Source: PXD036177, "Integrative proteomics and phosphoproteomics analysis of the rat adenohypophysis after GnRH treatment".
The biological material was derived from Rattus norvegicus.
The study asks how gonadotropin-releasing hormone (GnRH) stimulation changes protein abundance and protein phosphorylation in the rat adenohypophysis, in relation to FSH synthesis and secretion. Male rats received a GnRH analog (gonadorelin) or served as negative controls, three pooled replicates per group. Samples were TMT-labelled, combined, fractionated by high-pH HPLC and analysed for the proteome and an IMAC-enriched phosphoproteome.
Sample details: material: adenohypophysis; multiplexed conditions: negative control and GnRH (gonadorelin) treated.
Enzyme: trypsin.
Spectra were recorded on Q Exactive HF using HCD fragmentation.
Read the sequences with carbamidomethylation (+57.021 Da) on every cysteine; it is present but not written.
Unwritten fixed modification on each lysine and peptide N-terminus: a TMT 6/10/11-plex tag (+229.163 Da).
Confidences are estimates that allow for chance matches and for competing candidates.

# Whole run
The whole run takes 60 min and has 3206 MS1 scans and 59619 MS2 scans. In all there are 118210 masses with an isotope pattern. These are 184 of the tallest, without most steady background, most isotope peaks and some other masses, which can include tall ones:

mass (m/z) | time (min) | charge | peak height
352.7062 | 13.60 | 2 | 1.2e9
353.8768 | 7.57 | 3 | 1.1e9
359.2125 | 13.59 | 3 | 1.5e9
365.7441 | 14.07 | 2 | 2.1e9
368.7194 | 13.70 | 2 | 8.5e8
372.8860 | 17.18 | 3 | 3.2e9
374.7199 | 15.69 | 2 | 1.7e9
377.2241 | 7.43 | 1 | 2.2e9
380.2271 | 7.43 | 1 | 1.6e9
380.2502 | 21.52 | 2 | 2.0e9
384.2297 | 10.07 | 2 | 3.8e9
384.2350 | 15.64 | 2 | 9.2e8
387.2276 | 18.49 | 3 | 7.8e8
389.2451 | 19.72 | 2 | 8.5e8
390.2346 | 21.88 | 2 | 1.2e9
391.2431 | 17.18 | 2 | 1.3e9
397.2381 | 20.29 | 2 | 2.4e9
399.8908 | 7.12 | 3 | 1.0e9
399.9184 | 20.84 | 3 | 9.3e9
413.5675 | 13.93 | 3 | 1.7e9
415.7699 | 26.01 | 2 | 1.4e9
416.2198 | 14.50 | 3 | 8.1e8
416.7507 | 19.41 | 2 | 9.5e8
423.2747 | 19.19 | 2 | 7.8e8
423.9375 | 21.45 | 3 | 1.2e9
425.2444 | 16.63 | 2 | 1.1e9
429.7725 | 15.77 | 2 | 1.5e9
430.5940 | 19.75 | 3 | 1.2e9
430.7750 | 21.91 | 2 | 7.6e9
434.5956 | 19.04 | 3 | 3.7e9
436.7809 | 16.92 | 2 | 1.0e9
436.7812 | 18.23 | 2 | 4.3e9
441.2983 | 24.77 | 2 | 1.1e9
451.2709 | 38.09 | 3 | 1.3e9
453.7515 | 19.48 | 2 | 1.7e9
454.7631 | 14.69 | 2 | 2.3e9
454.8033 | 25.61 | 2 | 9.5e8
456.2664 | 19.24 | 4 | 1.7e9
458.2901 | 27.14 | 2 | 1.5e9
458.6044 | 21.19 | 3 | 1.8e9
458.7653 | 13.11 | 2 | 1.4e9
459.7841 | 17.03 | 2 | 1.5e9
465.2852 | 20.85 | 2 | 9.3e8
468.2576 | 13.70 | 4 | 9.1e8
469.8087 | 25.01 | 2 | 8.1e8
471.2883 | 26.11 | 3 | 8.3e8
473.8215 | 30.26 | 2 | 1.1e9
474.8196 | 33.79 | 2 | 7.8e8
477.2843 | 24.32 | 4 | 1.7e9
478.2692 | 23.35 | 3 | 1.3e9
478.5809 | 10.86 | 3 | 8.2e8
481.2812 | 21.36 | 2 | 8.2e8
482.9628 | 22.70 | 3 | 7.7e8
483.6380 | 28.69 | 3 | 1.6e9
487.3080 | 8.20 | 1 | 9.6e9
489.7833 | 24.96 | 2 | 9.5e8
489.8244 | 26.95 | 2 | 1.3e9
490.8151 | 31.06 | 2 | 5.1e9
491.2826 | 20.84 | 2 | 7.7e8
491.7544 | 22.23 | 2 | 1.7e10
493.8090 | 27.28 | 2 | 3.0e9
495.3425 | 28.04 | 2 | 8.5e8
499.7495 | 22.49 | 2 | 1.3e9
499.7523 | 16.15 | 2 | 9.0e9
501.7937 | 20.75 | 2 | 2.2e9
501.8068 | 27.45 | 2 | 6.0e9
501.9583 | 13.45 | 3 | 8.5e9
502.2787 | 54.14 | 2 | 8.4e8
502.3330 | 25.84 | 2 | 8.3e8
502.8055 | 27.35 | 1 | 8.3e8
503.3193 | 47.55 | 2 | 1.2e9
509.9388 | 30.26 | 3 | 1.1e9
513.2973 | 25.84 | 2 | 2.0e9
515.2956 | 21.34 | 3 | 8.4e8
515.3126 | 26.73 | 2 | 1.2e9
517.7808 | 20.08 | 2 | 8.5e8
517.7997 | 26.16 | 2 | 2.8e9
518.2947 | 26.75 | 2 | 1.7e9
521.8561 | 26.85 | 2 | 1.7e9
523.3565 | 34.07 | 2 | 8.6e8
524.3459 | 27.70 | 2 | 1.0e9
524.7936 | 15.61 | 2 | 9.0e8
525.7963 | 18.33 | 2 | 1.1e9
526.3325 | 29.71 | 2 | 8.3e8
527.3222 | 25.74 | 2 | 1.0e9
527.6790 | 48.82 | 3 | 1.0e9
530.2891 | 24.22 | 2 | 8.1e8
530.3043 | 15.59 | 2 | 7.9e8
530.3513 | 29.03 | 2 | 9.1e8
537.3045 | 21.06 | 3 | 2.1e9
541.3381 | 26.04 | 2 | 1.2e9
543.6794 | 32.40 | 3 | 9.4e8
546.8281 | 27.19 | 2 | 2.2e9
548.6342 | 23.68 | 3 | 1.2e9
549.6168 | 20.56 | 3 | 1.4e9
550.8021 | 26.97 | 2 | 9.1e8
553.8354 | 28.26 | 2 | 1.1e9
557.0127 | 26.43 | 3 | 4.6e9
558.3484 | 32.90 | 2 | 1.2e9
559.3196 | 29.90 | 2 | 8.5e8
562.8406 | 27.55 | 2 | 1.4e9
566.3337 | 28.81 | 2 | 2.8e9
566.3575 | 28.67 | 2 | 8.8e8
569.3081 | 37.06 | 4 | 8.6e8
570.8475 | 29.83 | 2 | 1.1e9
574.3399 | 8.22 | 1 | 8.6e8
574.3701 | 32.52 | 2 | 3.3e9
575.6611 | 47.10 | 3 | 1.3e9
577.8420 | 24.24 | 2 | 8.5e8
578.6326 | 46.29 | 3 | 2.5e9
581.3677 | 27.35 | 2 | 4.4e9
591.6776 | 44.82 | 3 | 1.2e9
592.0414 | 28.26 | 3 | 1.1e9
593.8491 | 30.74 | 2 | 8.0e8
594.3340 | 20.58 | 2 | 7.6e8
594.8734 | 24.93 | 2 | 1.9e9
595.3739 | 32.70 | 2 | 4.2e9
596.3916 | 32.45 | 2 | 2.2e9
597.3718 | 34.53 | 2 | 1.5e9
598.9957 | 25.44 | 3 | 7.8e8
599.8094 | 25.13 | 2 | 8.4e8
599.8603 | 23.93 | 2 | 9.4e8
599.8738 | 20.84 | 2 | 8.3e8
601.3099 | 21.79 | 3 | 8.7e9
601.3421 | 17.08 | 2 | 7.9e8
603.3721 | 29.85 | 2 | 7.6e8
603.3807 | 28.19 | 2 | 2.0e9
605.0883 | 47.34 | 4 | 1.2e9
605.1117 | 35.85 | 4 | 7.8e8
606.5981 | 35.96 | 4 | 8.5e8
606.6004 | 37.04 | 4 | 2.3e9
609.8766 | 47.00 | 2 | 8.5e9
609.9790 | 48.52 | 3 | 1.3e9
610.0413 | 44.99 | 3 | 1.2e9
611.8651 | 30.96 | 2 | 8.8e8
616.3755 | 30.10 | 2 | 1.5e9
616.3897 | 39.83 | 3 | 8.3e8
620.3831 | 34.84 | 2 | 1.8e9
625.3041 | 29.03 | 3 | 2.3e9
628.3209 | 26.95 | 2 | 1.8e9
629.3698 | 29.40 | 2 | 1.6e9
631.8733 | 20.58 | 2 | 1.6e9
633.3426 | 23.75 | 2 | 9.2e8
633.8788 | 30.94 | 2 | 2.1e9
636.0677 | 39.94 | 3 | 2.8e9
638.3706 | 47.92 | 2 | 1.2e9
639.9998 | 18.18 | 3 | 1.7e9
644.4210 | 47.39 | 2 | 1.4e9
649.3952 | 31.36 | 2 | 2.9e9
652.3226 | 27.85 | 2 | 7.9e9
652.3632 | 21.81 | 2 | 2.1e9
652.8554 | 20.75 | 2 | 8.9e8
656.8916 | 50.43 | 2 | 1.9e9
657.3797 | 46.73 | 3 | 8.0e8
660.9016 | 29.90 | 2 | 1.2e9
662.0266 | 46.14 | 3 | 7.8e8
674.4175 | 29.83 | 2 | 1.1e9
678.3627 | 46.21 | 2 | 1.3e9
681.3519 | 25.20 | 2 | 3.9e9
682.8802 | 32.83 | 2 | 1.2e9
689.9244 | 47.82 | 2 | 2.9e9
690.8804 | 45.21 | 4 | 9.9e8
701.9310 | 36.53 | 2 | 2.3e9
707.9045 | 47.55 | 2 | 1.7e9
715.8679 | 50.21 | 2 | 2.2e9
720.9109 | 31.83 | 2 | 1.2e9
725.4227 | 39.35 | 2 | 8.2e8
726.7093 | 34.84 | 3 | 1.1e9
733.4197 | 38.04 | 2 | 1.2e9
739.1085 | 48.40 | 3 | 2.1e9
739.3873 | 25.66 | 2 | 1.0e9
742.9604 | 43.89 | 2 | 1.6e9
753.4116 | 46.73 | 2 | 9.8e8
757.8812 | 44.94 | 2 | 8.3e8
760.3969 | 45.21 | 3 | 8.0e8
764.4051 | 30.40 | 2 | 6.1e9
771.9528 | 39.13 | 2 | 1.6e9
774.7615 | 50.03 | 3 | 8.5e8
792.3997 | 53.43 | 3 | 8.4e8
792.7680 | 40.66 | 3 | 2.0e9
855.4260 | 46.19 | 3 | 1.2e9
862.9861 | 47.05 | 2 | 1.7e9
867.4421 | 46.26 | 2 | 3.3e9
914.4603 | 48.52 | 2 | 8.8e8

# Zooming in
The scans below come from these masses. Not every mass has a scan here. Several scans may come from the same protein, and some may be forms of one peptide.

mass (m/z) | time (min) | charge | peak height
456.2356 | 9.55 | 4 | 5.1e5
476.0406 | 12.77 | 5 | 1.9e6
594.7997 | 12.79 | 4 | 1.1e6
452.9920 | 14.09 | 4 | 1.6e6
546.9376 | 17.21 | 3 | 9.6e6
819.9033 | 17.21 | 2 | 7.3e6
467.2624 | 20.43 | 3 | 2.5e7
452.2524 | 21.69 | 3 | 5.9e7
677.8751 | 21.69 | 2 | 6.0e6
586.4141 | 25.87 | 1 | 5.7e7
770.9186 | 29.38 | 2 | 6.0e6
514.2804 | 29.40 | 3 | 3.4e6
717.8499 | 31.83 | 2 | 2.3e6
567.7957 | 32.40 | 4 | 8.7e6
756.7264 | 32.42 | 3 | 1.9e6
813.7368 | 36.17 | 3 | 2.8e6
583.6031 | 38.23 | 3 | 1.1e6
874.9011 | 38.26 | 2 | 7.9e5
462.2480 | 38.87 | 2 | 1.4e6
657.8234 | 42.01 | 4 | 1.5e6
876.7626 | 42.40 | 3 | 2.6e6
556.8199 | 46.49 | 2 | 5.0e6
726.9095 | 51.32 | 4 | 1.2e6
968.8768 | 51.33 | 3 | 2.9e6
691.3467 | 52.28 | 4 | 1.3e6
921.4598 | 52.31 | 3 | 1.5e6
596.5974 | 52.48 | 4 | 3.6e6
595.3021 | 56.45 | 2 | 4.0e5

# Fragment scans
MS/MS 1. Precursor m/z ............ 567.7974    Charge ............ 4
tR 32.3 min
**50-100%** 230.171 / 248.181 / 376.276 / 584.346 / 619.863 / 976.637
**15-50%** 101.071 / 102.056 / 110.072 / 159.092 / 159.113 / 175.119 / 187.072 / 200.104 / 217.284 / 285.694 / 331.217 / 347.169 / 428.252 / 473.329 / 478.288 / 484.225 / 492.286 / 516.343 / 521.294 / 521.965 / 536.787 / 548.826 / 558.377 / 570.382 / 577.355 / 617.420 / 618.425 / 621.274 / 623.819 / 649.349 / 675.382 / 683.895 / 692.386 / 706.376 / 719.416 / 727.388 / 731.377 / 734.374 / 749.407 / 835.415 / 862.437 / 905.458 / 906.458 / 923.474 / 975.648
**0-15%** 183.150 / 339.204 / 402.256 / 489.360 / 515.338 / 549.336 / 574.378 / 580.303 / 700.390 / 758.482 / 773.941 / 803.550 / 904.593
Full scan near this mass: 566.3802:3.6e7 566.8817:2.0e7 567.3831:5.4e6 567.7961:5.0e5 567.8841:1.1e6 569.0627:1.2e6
Interpreted peaks: 175.119: y1 +R | 347.169: y3 +GD | 484.225: y4 +H | 734.374: y6 +LH | 862.437: y7 +Q | 536.787: y9++ +PI | 580.303: y10++ +S | 623.819: y11++ +S | 331.217: b1 +T | 478.288: b2 +F | 577.355: b3 +V | 692.386: b4 +N[+0.9840] | 749.407: b5 +G | 923.474: b7 +SS | 905.458: b7-H2O | 906.458: b7-NH3 | 339.204: int. PIQ | 101.071: imm Q | 110.072: imm H | 230.171: cleaved tag
Ranking:
- TFVN[+0.9840]GSSVSSPIQLHHGDR (99%)
Protein: Kinesin family member 13B (Kif13b, A0ABK0LK29)

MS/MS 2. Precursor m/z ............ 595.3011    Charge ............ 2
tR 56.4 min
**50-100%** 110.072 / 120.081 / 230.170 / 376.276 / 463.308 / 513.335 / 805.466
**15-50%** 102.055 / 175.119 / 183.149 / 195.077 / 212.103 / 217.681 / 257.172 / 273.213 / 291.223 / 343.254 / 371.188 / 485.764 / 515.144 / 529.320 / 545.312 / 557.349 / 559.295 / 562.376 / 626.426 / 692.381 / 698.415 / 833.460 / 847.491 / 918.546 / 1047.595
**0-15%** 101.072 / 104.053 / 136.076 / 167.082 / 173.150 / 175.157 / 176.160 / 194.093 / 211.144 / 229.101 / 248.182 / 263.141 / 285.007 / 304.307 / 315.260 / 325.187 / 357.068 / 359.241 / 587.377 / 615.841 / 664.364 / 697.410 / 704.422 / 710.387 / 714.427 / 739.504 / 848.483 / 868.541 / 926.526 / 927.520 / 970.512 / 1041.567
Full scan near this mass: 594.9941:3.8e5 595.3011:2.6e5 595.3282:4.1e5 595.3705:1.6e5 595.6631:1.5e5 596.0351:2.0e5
Interpreted peaks: none
Ranking: unknown

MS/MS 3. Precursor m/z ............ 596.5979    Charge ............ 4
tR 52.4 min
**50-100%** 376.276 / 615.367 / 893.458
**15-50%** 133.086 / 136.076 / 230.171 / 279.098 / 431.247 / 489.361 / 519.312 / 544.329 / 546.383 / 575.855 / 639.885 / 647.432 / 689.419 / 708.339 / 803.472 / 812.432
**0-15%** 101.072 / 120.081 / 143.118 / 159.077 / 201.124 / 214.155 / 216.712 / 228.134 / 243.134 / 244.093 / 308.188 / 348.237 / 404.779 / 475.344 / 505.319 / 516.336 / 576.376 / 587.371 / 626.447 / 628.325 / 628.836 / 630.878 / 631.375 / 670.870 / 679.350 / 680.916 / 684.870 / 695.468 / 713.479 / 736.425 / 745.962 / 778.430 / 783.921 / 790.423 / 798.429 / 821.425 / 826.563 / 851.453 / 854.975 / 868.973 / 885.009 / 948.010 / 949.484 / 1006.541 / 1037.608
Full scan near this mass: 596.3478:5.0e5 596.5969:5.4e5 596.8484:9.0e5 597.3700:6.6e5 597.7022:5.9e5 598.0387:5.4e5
Interpreted peaks: none
Ranking: none found

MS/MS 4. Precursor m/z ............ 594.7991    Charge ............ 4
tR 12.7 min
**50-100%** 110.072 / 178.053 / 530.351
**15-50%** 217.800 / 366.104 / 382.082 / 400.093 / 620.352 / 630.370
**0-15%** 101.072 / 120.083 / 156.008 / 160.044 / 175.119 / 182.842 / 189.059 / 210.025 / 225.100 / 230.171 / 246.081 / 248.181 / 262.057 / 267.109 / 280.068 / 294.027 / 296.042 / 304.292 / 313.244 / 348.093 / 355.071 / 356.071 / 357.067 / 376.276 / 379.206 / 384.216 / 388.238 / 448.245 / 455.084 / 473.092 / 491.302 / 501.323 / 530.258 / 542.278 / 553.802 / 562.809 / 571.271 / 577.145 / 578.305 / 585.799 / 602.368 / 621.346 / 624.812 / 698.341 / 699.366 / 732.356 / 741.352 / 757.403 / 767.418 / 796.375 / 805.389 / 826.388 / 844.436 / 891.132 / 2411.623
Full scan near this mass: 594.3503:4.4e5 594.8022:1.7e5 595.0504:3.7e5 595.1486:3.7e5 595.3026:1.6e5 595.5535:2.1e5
Interpreted peaks: 376.276: y1 +K | 491.302: y2 +D | 620.352: y3 +E | 757.403: y4 +H | 379.206: y4++ | 844.436: y5 +S | 741.352: y10++ | 805.389: y11++ +Q | 388.238: b2 +AS | 501.323: b3 +L | 630.370: b4 +E | 767.418: b5 +H | 384.216: b5++ | 448.245: b6++ +Q | 624.812: b9++ +SHE | 698.341: b10++ +F | 796.375: y11-H2O++ | 602.368: a4 | 101.072: imm Q | 110.072: imm H | 120.083: imm F | 230.171: cleaved tag
Ranking:
- ASLEHQSHEFHSHEDK (99%)
Protein: Osteopontin (Spp1, P08721)

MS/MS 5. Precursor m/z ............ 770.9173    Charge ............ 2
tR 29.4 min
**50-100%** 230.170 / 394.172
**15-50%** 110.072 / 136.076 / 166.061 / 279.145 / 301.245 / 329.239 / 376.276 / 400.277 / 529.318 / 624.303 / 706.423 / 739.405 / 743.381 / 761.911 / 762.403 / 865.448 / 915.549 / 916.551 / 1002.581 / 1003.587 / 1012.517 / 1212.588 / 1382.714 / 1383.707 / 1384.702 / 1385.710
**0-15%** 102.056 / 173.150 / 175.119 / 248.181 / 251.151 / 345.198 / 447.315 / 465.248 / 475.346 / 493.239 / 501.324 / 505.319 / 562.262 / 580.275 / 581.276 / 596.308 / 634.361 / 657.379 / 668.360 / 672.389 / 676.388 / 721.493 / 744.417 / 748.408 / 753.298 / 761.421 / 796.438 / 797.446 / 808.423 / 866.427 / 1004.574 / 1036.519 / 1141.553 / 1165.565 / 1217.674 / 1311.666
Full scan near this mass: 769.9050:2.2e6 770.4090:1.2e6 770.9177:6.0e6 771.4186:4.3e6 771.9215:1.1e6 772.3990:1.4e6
Interpreted peaks: 376.276: y1 +K | 505.319: y2 +E | 634.361: y3 +E | 808.423: y5 +SS | 865.448: y6 +G | 1012.517: y7 +F | 1141.553: y8 +E | 1212.588: y9 +A | 329.239: b1 +V | 400.277: b2 +A | 529.318: b3 +E | 676.388: b4 +F | 1036.519: b8 | 1165.565: b9 +E | 301.245: a1 | 501.324: a3 | 761.911: precursor-H2O++ | 762.403: precursor-NH3++ | 102.056: imm E | 230.170: cleaved tag
Ranking:
- VAEFGSSEEK (99%)
Protein: Osteopontin (Spp1, P08721)

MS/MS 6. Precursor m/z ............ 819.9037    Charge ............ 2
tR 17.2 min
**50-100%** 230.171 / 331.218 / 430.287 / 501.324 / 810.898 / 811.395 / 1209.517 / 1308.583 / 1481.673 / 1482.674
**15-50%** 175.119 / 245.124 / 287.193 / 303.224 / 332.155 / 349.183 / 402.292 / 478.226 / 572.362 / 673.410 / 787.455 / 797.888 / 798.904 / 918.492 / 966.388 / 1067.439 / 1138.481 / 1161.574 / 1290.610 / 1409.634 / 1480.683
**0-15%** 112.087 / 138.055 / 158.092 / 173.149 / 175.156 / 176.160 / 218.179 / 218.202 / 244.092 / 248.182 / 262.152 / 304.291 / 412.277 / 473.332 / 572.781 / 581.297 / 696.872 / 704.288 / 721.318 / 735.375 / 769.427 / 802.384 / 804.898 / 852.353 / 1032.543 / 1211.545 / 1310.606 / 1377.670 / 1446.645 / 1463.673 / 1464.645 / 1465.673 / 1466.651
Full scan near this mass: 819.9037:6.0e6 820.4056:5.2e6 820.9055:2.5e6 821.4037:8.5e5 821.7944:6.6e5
Interpreted peaks: 175.119: y1 +R | 262.152: y2 +S | 349.183: y3 +S | 478.226: y4 +E | 721.318: y6 +NE | 852.353: y7 +M | 966.388: y8 +N | 1067.439: y9 +T | 1138.481: y10 +A | 1209.517: y11 +A | 1308.583: y12 +V | 331.218: b1 +T | 430.287: b2 +V | 501.324: b3 +A | 572.362: b4 +A | 673.410: b5 +T | 787.455: b6 +N | 918.492: b7 +M | 1032.543: b8 +N | 1161.574: b9 +E | 1290.610: b10 +E | 1377.670: b11 +S | 158.092: y1-NH3 | 245.124: y2-NH3 | 332.155: y3-NH3 | 704.288: y6-NH3 | 412.277: b2-H2O | 303.224: a1 | 402.292: a2 | 473.332: a3 | 810.898: precursor-H2O++ | 811.395: precursor-NH3++ | 244.092: int. NE | 112.087: imm R-NH3 | 230.171: cleaved tag
Ranking:
- TVAATNMNEESSR (99%)
Protein: Kinesin family member 13B (Kif13b, A0ABK0LK29)

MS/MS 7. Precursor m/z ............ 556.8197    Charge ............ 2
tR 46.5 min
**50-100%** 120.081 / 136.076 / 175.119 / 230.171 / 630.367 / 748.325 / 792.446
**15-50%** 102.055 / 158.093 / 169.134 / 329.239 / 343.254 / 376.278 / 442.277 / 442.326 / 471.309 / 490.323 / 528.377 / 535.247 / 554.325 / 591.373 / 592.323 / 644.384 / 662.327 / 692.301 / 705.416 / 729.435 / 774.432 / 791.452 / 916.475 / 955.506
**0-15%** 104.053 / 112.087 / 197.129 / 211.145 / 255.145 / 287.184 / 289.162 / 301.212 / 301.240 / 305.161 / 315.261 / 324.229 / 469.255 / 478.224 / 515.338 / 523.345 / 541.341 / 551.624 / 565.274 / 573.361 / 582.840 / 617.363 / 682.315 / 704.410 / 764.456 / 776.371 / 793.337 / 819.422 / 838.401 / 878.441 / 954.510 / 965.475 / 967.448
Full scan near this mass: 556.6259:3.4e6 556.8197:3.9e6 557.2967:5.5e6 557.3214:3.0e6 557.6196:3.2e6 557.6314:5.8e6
Interpreted peaks: 175.119: y1 +R | 469.255: y3 +FF | 301.212: b1 +A | 515.338: b3 +LT | 644.384: b4 +E | 791.452: b5 +F | 158.093: y1-NH3 | 305.161: y2-NH3 | 682.315: y5-NH3 | 102.055: imm E | 112.087: imm R-NH3 | 120.081: imm F | 230.171: cleaved tag
Ranking:
- ALTEFFR (95%)
Protein: Abhydrolase domain containing 15 (Abhd15, A0ABK0LZK2)

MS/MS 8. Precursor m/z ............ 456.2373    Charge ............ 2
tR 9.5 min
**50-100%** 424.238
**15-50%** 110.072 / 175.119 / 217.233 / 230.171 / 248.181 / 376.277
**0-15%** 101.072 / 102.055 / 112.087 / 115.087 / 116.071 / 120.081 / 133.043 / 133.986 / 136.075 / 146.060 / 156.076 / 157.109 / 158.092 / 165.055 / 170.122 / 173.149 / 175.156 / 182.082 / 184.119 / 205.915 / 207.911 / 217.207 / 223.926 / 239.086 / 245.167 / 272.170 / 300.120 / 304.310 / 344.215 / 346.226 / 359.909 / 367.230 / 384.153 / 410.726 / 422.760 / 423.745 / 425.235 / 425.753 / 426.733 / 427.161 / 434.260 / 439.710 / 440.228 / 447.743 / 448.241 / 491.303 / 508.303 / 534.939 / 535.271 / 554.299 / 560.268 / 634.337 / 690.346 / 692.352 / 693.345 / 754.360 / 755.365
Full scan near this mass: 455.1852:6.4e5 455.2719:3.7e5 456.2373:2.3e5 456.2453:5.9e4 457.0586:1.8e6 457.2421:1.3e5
Interpreted peaks: none
Ranking: no peptide assigned

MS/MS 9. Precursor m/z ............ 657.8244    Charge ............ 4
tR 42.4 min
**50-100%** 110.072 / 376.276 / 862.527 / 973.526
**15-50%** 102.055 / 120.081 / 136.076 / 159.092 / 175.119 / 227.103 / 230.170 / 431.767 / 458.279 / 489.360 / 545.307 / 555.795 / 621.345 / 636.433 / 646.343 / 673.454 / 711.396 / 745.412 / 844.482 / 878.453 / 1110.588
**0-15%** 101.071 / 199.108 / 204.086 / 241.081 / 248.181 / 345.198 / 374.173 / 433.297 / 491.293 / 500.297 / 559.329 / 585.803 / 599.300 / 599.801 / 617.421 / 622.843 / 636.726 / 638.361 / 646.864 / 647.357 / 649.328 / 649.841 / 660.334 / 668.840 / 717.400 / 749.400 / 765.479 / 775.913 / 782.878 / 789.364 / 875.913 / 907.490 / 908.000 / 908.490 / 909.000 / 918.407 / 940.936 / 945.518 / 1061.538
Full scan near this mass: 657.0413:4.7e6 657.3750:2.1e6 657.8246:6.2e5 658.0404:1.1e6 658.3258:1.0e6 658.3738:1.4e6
Interpreted peaks: 175.119: y1 +R | 545.307: y5 | 660.334: y6 +D | 789.364: y7 +E | 918.407: y8 +E | 782.878: y11++ +KEC | 875.913: y12++ +W | 345.198: b1 +D | 458.279: b2 +L | 621.345: b3 +Y | 749.400: b4 +Q | 878.453: b5 +E | 711.396: b7++ +WK | 775.913: b8++ +E | 101.071: imm Q | 102.055: imm E | 136.076: imm Y | 159.092: imm W | 230.170: cleaved tag
Ranking:
- DLYQEWKECEEDSPVSR (99%)
Protein: Kinesin family member 13B (Kif13b, A0ABK0LK29)

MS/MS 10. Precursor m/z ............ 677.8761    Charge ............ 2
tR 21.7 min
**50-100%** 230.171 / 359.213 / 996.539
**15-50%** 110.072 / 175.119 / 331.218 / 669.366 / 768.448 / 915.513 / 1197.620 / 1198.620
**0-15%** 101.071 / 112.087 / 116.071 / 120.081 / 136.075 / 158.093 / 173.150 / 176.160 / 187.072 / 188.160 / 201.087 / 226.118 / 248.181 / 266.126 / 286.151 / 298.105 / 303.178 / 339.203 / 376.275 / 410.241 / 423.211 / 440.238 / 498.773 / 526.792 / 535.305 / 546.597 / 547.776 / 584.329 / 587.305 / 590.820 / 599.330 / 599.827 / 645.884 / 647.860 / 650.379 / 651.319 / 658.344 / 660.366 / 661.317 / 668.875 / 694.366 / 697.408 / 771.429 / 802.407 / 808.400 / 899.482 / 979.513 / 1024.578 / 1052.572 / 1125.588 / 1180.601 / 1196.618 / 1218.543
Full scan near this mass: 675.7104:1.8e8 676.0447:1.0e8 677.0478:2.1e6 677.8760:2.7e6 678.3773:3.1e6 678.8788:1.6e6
Interpreted peaks: 175.119: y1 +R | 303.178: y2 +Q | 440.238: y3 +H | 587.305: y4 +F | 658.344: y5 +A | 771.429: y6 +L | 899.482: y7 +Q | 996.539: y8 +P | 498.773: y8++ | 359.213: b1 +E | 584.329: b3 +PQ | 697.408: b4 +L | 768.448: b5 +A | 915.513: b6 +F | 1052.572: b7 +H | 526.792: b7++ | 590.820: b8++ +Q | 158.093: y1-NH3 | 286.151: y2-NH3 | 423.211: y3-NH3 | 979.513: y8-NH3 | 331.218: a1 | 1024.578: a7 | 668.875: precursor-H2O++ | 669.366: precursor-NH3++ | 226.118: int. PQ | 266.126: int. HQ | 339.203: int. PQL | 410.241: int. PQLA | 694.366: int. PQLAFH | 101.071: imm Q | 110.072: imm H | 112.087: imm R-NH3 | 120.081: imm F | 230.171: cleaved tag
Ranking:
- EPQLAFHQR (99%)
Protein: 26S proteasome non-ATPase regulatory subunit 3 (Psmd3, A6HIT6)

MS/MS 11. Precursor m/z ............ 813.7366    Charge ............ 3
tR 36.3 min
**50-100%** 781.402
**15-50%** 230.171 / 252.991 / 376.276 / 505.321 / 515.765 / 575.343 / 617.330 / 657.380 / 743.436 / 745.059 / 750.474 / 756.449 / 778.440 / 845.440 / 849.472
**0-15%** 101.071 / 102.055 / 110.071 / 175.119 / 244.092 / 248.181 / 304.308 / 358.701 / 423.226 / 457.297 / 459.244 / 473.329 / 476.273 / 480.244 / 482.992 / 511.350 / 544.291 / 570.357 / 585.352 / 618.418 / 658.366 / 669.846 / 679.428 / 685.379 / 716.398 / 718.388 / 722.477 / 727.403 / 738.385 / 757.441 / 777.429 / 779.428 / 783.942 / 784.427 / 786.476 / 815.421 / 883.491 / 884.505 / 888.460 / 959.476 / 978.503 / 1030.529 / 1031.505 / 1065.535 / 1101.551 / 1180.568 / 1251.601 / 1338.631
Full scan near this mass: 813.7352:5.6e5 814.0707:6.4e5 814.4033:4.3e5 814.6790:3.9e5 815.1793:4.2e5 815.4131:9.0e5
Interpreted peaks: 376.276: y1 +K | 505.321: y2 +E | 778.440: y4 +CI | 849.472: y5 +A | 978.503: y6 +E | 1065.535: y7 +S | 1180.568: y8 +D | 1251.601: y9 +A | 1338.631: y10 +S | 617.330: b4 | 716.398: b5 +V | 845.440: b6 +E | 959.476: b7 +N | 1030.529: b8 +A | 1101.551: b9 +A | 102.055: imm E | 230.171: cleaved tag
Ranking:
- MAANVENAASADSEACIEK (99%)
Protein: Kinesin family member 13B (Kif13b, A0ABK0LK29)

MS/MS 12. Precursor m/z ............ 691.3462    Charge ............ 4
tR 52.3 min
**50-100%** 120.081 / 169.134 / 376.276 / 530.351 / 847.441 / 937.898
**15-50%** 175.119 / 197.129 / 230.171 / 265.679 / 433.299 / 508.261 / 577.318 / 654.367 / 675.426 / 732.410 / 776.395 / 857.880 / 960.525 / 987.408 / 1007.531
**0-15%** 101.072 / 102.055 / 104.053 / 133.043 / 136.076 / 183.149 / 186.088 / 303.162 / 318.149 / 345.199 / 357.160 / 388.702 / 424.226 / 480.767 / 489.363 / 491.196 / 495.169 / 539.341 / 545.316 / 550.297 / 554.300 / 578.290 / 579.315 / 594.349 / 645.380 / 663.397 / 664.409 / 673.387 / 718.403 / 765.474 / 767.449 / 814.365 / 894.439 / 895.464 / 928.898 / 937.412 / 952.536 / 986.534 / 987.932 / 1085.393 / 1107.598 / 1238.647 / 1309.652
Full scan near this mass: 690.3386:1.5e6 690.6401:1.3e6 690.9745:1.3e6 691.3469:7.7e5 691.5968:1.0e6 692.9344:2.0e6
Interpreted peaks: 376.276: y1 +K | 433.299: y2 +G | 530.351: y3 +P | 265.679: y3++ | 645.380: y4 +D | 732.410: y5 +S | 345.199: b1 +D | 508.261: b2 +Y | 718.403: b4 +PL | 847.441: b5 +E | 960.525: b6 +L | 1107.598: b7 +F | 577.318: a3 | 495.169: int. CYGN | 101.072: imm Q | 102.055: imm E | 104.053: imm M | 120.081: imm F | 133.043: imm C(cam) | 136.076: imm Y | 230.171: cleaved tag
Ranking:
- DYPLELFMAQCYGNVSDPGK (99%)
Protein: 2-oxoisovalerate dehydrogenase subunit alpha, mitochondrial (Bckdha, P11960)

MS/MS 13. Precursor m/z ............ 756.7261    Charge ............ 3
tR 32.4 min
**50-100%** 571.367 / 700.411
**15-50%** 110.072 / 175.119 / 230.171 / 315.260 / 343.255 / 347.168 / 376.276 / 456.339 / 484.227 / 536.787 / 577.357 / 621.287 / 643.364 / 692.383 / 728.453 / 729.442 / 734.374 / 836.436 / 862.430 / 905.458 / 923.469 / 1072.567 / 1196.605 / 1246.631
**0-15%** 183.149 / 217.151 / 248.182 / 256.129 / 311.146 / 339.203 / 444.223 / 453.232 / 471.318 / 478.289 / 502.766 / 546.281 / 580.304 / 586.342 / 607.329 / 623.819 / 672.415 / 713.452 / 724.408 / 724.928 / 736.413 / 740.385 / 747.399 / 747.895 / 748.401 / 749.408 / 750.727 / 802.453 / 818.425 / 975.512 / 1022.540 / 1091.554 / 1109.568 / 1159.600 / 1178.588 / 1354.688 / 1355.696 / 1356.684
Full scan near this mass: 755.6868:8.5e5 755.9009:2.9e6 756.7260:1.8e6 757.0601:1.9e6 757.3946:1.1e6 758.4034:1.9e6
Same neutral mass as scan 1, at another charge and at about the same time. The peaks in common include that scan's y1, y3, y4, y6, y7, y9++, y10++ and y11++.
Interpreted peaks: 175.119: y1 +R | 347.168: y3 +GD | 484.227: y4 +H | 621.287: y5 +H | 311.146: y5++ | 734.374: y6 +L | 862.430: y7 +Q | 975.512: y8 +I | 1072.567: y9 +P | 536.787: y9++ | 1159.600: y10 +S | 580.304: y10++ | 1246.631: y11 +S | 623.819: y11++ | 478.289: b2 +TF | 577.357: b3 +V | 692.383: b4 +N[+0.9840] | 749.408: b5 +G | 836.436: b6 +S | 923.469: b7 +S | 1022.540: b8 +V | 1109.568: b9 +S | 1196.605: b10 +S | 818.425: b6-H2O | 905.458: b7-H2O | 1091.554: b9-H2O | 1178.588: b10-H2O | 750.727: precursor-H2O+++ | 339.203: int. PIQ | 110.072: imm H | 230.171: cleaved tag
Ranking:
- TFVN[+0.9840]GSSVSSPIQLHHGDR (99%)
Protein: Kinesin family member 13B (Kif13b, A0ABK0LK29)

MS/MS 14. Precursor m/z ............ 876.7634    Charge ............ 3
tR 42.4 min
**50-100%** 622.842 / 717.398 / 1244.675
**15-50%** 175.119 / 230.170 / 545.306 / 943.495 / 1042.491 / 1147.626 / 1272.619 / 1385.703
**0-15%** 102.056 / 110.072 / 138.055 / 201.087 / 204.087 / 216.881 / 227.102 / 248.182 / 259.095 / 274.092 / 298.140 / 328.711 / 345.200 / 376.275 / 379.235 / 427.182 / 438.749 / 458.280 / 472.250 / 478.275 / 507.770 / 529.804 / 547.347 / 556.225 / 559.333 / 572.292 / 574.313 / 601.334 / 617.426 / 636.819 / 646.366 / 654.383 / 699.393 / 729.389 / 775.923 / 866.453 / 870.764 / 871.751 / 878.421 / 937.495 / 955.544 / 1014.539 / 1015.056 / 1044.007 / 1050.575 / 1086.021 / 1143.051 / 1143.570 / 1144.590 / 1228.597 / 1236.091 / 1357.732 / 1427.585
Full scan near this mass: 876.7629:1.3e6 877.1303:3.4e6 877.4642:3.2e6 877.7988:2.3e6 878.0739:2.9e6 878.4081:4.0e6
The same neutral mass as scan 9, in a different charge state and at about the same time. The peaks in common include that scan's b1, b2, b8++, y1 and y5.
Interpreted peaks: 175.119: y1 +R | 545.306: y5 | 345.200: b1 +D | 458.280: b2 +L | 775.923: b8++ | 1042.491: b12++ | 1086.021: b13++ +S | 870.764: precursor-H2O+++ | 102.056: imm E | 230.170: cleaved tag
Ranking:
- DLYQEWKECEEDSPVSR (90%)
Protein: Kinesin family member 13B (Kif13b, A0ABK0LK29)

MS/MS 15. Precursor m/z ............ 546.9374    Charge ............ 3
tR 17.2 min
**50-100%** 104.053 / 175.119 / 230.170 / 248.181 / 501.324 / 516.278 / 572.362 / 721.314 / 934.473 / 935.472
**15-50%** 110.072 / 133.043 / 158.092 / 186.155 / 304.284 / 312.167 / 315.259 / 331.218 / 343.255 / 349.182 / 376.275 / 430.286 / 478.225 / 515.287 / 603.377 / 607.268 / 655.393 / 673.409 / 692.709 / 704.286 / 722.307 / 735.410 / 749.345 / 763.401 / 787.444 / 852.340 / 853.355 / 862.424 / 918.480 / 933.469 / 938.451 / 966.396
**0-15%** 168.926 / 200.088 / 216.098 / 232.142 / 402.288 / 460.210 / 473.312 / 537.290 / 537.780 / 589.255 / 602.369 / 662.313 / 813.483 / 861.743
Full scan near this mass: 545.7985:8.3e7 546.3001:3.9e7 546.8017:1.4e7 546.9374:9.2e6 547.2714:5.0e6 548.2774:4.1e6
Same neutral mass as scan 6, in a different charge state and at about the same time. The peaks in common include scan 6's b4, b5, b6, y1, y3, y4, y6 and y8.
Interpreted peaks: 175.119: y1 +R | 349.182: y3 +SS | 478.225: y4 +E | 607.268: y5 +E | 721.314: y6 +N | 966.396: y8 +NM | 331.218: b1 +T | 430.286: b2 +V | 501.324: b3 +A | 572.362: b4 +A | 673.409: b5 +T | 787.444: b6 +N | 158.092: y1-NH3 | 460.210: y4-H2O | 589.255: y5-H2O | 704.286: y6-NH3 | 655.393: b5-H2O | 402.288: a2 | 216.098: int. TN | 104.053: imm M | 230.170: cleaved tag
Ranking:
- TVAATNMNEESSR (99%)
Protein: Kinesin family member 13B (Kif13b, A0ABK0LK29)

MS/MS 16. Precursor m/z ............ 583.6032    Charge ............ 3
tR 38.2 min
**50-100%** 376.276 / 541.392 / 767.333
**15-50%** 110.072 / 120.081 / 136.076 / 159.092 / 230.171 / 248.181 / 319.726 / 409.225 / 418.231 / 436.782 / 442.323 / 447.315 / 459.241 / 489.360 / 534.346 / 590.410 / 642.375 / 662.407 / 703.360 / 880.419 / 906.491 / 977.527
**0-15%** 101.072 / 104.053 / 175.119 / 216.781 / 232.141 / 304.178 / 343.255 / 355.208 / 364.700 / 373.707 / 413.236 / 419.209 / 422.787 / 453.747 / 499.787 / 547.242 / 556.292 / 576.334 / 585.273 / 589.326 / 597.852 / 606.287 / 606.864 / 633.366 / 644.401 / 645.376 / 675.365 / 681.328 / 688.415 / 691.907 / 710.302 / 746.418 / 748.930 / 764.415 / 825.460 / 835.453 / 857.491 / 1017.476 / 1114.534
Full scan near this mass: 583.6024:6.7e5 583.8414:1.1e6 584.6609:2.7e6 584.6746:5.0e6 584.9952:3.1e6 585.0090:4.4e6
Interpreted peaks: 175.119: y1 +R | 419.209: y3 +PM[+15.9949] | 459.241: b3 +GGD | 556.292: b4 +P | 703.360: b5 +F | 355.208: y3-CH4SO | 681.328: y7-CH4SO | 675.365: a5 | 104.053: imm M | 120.081: imm F | 159.092: imm W | 230.171: cleaved tag
Ranking:
- GGDPFWDGPGDPM[+15.9949]R (90%)
Protein: Serine/threonine-protein phosphatase 1 regulatory subunit 10 (Ppp1r10, O55000)

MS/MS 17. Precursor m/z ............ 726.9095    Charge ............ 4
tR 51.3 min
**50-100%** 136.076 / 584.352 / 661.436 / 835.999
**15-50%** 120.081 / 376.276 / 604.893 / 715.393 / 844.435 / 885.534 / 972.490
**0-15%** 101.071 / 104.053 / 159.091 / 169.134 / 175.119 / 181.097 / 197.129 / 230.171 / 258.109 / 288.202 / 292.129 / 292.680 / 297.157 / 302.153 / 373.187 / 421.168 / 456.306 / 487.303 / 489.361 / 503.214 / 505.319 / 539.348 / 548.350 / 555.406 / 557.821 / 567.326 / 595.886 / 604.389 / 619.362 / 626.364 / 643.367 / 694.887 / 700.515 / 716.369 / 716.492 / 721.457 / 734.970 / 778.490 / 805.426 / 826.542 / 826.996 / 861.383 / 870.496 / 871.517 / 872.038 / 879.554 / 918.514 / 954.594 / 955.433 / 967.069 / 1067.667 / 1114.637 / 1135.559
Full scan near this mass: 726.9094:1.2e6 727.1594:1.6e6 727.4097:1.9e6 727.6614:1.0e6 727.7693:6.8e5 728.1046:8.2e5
Interpreted peaks: 175.119: y1 +R | 288.202: y2 +L | 487.303: y4 +AQ | 584.352: y5 +P | 292.680: y5++ | 715.393: y6 +M | 844.435: y7 +E | 972.490: y8 +Q | 1135.559: y9 +Y | 700.515: b2 +LK | 456.306: b4++ +PN | 548.350: b6++ +PS | 604.893: b7++ +L | 661.436: b8++ +L | 734.970: b9++ +F | 778.490: b10++ +S | 835.999: b11++ +D | 885.534: b12++ +V | 967.069: b13++ +Y | 567.326: y5-NH3 | 539.348: b6-H2O++ | 595.886: b7-H2O++ | 826.996: b11-H2O++ | 258.109: int. QE | 292.129: int. YQ | 297.157: int. PAQ | 101.071: imm Q | 104.053: imm M | 120.081: imm F | 136.076: imm Y | 230.171: cleaved tag
Ranking:
- LKPNPSLLFSDVYQEMPAQLR (99%)
Protein: 2-oxoisovalerate dehydrogenase subunit alpha, mitochondrial (Bckdha, P11960)

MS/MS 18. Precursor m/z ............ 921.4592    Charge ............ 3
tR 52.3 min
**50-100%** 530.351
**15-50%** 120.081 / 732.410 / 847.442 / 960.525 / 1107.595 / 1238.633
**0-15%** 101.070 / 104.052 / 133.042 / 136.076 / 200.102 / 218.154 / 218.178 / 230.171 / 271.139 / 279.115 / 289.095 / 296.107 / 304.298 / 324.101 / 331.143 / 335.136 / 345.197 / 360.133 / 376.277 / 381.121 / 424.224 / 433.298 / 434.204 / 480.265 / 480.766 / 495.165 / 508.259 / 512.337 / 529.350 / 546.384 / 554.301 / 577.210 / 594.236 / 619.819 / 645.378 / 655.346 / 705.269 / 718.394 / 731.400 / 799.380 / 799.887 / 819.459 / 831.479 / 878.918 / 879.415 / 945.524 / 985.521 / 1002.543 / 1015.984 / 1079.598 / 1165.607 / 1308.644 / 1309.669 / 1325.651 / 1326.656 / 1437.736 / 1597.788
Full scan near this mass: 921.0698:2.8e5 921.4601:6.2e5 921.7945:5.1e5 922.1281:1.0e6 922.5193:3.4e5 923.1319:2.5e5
Same neutral mass as scan 12, in a different charge state and at about the same time. Recurring here: that scan's b5, b6, b7, y1, y2, y3, y4 and y5.
Interpreted peaks: 376.277: y1 +K | 433.298: y2 +G | 530.351: y3 +P | 645.378: y4 +D | 732.410: y5 +S | 831.479: y6 +V | 945.524: y7 +N | 1002.543: y8 +G | 1165.607: y9 +Y | 345.197: b1 +D | 508.259: b2 +Y | 718.394: b4 +PL | 847.442: b5 +E | 960.525: b6 +L | 1107.595: b7 +F | 1238.633: b8 +M | 1309.669: b9 +A | 1437.736: b10 +Q | 512.337: y3-H2O | 985.521: y8-NH3 | 480.265: a2 | 1079.598: a7 | 200.102: int. AQ | 271.139: int. GNV | 279.115: int. FM | 289.095: int. QC | 296.107: int. CY-CO | 324.101: int. CY | 331.143: int. MAQ | 335.136: int. YGN | 360.133: int. AQC | 381.121: int. CYG | 434.204: int. YGNV | 495.165: int. CYGN | 101.070: imm Q | 104.052: imm M | 120.081: imm F | 133.042: imm C(cam) | 136.076: imm Y | 230.171: cleaved tag
Ranking:
- DYPLELFMAQCYGNVSDPGK (99%)
Protein: 2-oxoisovalerate dehydrogenase subunit alpha, mitochondrial (Bckdha, P11960)

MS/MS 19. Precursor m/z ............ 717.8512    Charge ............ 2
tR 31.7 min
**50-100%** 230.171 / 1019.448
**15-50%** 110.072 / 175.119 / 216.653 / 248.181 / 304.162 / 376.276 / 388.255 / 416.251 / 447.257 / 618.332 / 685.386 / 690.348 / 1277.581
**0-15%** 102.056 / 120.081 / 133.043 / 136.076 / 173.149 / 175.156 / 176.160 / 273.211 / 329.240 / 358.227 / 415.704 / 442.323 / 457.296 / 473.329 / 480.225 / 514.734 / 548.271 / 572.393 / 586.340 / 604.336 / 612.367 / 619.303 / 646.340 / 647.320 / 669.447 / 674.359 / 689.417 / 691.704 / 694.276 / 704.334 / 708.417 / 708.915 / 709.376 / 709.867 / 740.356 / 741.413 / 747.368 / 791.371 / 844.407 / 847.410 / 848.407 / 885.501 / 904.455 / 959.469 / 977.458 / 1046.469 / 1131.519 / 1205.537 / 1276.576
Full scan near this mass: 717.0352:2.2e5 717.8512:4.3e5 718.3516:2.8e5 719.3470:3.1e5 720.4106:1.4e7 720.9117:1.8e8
Interpreted peaks: 175.119: y1 +R | 304.162: y2 +E | 694.276: y5 +TCE | 1019.448: y8 +PVE | 416.251: b1 +W | 612.367: b3 +PV | 741.413: b4 +E | 388.255: a1 | 102.056: imm E | 133.043: imm C(cam) | 230.171: cleaved tag
Ranking:
- WPVETCEER (99%)
Protein: Neuronal pentraxin-2 (Nptx2, P97738)

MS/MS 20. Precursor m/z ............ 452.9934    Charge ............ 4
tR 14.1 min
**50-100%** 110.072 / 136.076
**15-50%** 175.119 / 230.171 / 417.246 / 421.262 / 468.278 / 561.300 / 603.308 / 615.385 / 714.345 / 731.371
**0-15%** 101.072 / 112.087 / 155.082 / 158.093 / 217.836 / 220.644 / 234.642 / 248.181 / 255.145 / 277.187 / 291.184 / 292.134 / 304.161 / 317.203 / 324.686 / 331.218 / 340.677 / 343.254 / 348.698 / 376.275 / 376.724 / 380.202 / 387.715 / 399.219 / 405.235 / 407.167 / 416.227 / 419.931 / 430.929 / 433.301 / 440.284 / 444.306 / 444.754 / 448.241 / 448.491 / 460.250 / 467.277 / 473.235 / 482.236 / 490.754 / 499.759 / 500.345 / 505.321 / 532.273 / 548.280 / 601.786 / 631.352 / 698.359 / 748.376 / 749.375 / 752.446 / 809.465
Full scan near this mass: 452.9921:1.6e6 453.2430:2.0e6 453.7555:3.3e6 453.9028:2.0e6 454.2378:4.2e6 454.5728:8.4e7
Interpreted peaks: 175.119: y1 +R | 460.250: y4 +STP | 561.300: y5 +T | 698.359: y6 +H | 343.254: b1 +L | 444.306: b2 +T | 291.184: b3++ +H | 348.698: b4++ +D | 399.219: b5++ +T | 499.759: b7++ +SN | 158.093: y1-NH3 | 255.145: y2-NH3 | 340.677: y6-H2O++ | 548.280: y10-H2O++ | 490.754: b7-H2O++ | 448.491: precursor-H2O++++ | 110.072: imm H | 112.087: imm R-NH3 | 230.171: cleaved tag
Ranking:
- LTHDTSNIHTSTPR (99%)
Protein: WD repeat domain 47 (Wdr47, G3V9M3)

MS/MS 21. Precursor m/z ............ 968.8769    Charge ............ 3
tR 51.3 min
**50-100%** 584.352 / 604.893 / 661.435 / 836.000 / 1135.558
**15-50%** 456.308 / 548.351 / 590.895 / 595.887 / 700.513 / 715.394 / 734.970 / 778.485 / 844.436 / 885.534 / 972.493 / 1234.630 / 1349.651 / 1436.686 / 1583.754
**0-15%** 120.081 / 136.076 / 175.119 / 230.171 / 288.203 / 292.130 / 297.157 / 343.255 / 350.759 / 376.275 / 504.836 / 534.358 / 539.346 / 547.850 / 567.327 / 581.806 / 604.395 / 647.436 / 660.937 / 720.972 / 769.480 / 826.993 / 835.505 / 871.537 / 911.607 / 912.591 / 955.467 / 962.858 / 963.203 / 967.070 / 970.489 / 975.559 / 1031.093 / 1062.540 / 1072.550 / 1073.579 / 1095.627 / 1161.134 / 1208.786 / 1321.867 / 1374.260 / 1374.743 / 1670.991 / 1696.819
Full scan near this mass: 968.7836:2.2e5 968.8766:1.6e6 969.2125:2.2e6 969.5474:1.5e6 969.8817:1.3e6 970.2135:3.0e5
Same neutral mass as scan 17, at another charge and at about the same time. Recurring here: that scan's b13++, y1, y2, y5, y6, y7, y8 and y9.
Interpreted peaks: 175.119: y1 +R | 288.203: y2 +L | 584.352: y5 +PAQ | 715.394: y6 +M | 844.436: y7 +E | 972.493: y8 +Q | 1135.558: y9 +Y | 1234.630: y10 +V | 1349.651: y11 +D | 1436.686: y12 +S | 1583.754: y13 +F | 343.255: b1 +L | 700.513: b2 +K | 350.759: b2++ | 911.607: b4 +PN | 456.308: b4++ | 504.836: b5++ +P | 548.351: b6++ +S | 1208.786: b7 +L | 604.893: b7++ | 1321.867: b8 +L | 661.435: b8++ | 734.970: b9++ +F | 778.485: b10++ +S | 1670.991: b11 +D | 836.000: b11++ | 885.534: b12++ +V | 967.070: b13++ +Y | 1031.093: b14++ +Q | 1161.134: b16++ +EM | 567.327: y5-NH3 | 955.467: y8-NH3 | 539.346: b6-H2O++ | 595.887: b7-H2O++ | 769.480: b10-H2O++ | 826.993: b11-H2O++ | 963.203: precursor-NH3+++ | 292.130: int. YQ | 297.157: int. PAQ | 120.081: imm F | 136.076: imm Y | 230.171: cleaved tag
Ranking:
- LKPNPSLLFSDVYQEMPAQLR (99%)
Protein: 2-oxoisovalerate dehydrogenase subunit alpha, mitochondrial (Bckdha, P11960)

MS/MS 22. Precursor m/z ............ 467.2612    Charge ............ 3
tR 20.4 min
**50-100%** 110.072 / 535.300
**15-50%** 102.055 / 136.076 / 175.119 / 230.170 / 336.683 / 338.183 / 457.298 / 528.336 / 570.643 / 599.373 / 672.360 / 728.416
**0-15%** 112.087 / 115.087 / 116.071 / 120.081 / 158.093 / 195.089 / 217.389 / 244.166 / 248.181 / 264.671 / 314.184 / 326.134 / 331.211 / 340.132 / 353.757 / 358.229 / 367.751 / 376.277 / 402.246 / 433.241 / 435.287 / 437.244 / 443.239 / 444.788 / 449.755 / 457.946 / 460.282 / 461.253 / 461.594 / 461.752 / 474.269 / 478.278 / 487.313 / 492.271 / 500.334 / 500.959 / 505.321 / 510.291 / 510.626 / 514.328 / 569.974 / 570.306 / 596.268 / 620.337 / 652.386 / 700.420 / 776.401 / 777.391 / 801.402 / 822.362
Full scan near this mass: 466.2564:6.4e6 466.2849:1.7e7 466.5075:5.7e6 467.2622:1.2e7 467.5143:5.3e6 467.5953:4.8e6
Interpreted peaks: 175.119: y1 +R | 331.211: y3 +GV | 478.278: y4 +F | 535.300: y5 +G | 672.360: y6 +H | 336.683: y6++ | 801.402: y7 +E | 358.229: b1 +Q | 457.298: b2 +V | 528.336: b3 +A | 599.373: b4 +A | 728.416: b5 +E | 433.241: b6++ +H | 461.752: b7++ +G | 158.093: y1-NH3 | 314.184: y3-NH3 | 700.420: a5 | 461.253: precursor-H2O+++ | 195.089: int. HG | 102.055: imm E | 110.072: imm H | 112.087: imm R-NH3 | 120.081: imm F | 230.170: cleaved tag
Ranking:
- QVAAEHGFGVR (99%)
Protein: Neuroendocrine convertase 2 (Pcsk2, P28841)

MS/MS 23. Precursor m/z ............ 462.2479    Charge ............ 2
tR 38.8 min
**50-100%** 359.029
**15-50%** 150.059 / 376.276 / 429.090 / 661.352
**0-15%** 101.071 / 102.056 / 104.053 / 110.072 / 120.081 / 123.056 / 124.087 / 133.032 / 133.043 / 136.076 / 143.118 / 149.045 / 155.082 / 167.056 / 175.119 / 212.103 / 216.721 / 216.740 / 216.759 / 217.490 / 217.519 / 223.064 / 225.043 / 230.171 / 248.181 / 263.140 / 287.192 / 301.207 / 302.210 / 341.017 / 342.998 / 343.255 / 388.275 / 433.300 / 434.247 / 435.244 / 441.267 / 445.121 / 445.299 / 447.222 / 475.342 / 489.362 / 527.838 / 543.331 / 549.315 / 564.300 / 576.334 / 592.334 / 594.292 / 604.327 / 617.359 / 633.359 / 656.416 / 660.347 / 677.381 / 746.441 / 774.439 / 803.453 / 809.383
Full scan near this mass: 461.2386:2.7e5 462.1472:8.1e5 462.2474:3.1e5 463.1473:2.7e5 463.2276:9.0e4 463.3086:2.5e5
Interpreted peaks: 150.059: y1 +M | 263.140: y2 +I | 287.192: b1 +G | 441.267: b3 +PG | 604.327: b4 +Y | 661.352: b5 +G | 774.439: b6 +I | 576.334: a4 | 633.359: a5 | 746.441: a6 | 104.053: imm M | 136.076: imm Y | 230.171: cleaved tag
Ranking:
- GPGYGIM (95%)
Protein: 2-oxoisovalerate dehydrogenase subunit alpha, mitochondrial (Bckdha, P11960)

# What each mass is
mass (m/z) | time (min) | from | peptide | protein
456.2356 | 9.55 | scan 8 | unknown | -
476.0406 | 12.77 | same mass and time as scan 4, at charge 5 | ASLEHQSHEFHSHEDK | Spp1
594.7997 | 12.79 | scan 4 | ASLEHQSHEFHSHEDK | Spp1
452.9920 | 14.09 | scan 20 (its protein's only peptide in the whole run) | LTHDTSNIHTSTPR | Wdr47 (rests on one peptide)
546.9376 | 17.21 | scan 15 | TVAATNMNEESSR | Kif13b
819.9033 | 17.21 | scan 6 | TVAATNMNEESSR | Kif13b
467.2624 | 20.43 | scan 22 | QVAAEHGFGVR | Pcsk2
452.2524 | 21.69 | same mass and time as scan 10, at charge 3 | EPQLAFHQR | Psmd3
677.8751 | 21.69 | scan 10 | EPQLAFHQR | Psmd3
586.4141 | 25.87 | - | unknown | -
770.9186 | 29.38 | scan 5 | VAEFGSSEEK | Spp1
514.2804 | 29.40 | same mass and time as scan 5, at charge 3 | VAEFGSSEEK | Spp1
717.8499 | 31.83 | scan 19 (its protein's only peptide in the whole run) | WPVETCEER | Nptx2 (rests on one peptide)
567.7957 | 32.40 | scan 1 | TFVN[+0.9840]GSSVSSPIQLHHGDR | Kif13b
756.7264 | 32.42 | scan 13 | TFVN[+0.9840]GSSVSSPIQLHHGDR | Kif13b
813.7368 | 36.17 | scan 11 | MAANVENAASADSEACIEK | Kif13b
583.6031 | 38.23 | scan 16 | GGDPFWDGPGDPM[+15.9949]R | Ppp1r10
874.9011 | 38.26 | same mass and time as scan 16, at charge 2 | GGDPFWDGPGDPM[+15.9949]R | Ppp1r10
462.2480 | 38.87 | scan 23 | GPGYGIM | Bckdha
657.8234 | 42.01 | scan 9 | DLYQEWKECEEDSPVSR | Kif13b
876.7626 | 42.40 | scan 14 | DLYQEWKECEEDSPVSR | Kif13b
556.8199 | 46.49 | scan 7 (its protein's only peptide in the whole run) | ALTEFFR | Abhd15 (rests on one peptide)
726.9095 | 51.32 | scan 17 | LKPNPSLLFSDVYQEMPAQLR | Bckdha
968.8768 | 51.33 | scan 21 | LKPNPSLLFSDVYQEMPAQLR | Bckdha
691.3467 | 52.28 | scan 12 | DYPLELFMAQCYGNVSDPGK | Bckdha
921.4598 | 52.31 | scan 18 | DYPLELFMAQCYGNVSDPGK | Bckdha
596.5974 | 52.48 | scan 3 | unknown | -
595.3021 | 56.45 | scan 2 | unknown | -

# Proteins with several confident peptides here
- Scans 1, 6, 9, 11, 13, 14 and 15: 4 peptides of Kinesin family member 13B (Kif13b, A0ABK0LK29). These scans cover residues 283-295, 587-605, 839-855 and 1397-1415 of its 1917 residues.
- Scans 4 and 5: 2 peptides of Osteopontin (Spp1, P08721). These scans cover residues 21-30 and 272-287 of its 317 residues.
- Scans 12, 17, 18, 21 and 23: 3 peptides of 2-oxoisovalerate dehydrogenase subunit alpha, mitochondrial (Bckdha, P11960). These scans cover residues 164-183, 284-290 and 397-417 of its 441 residues.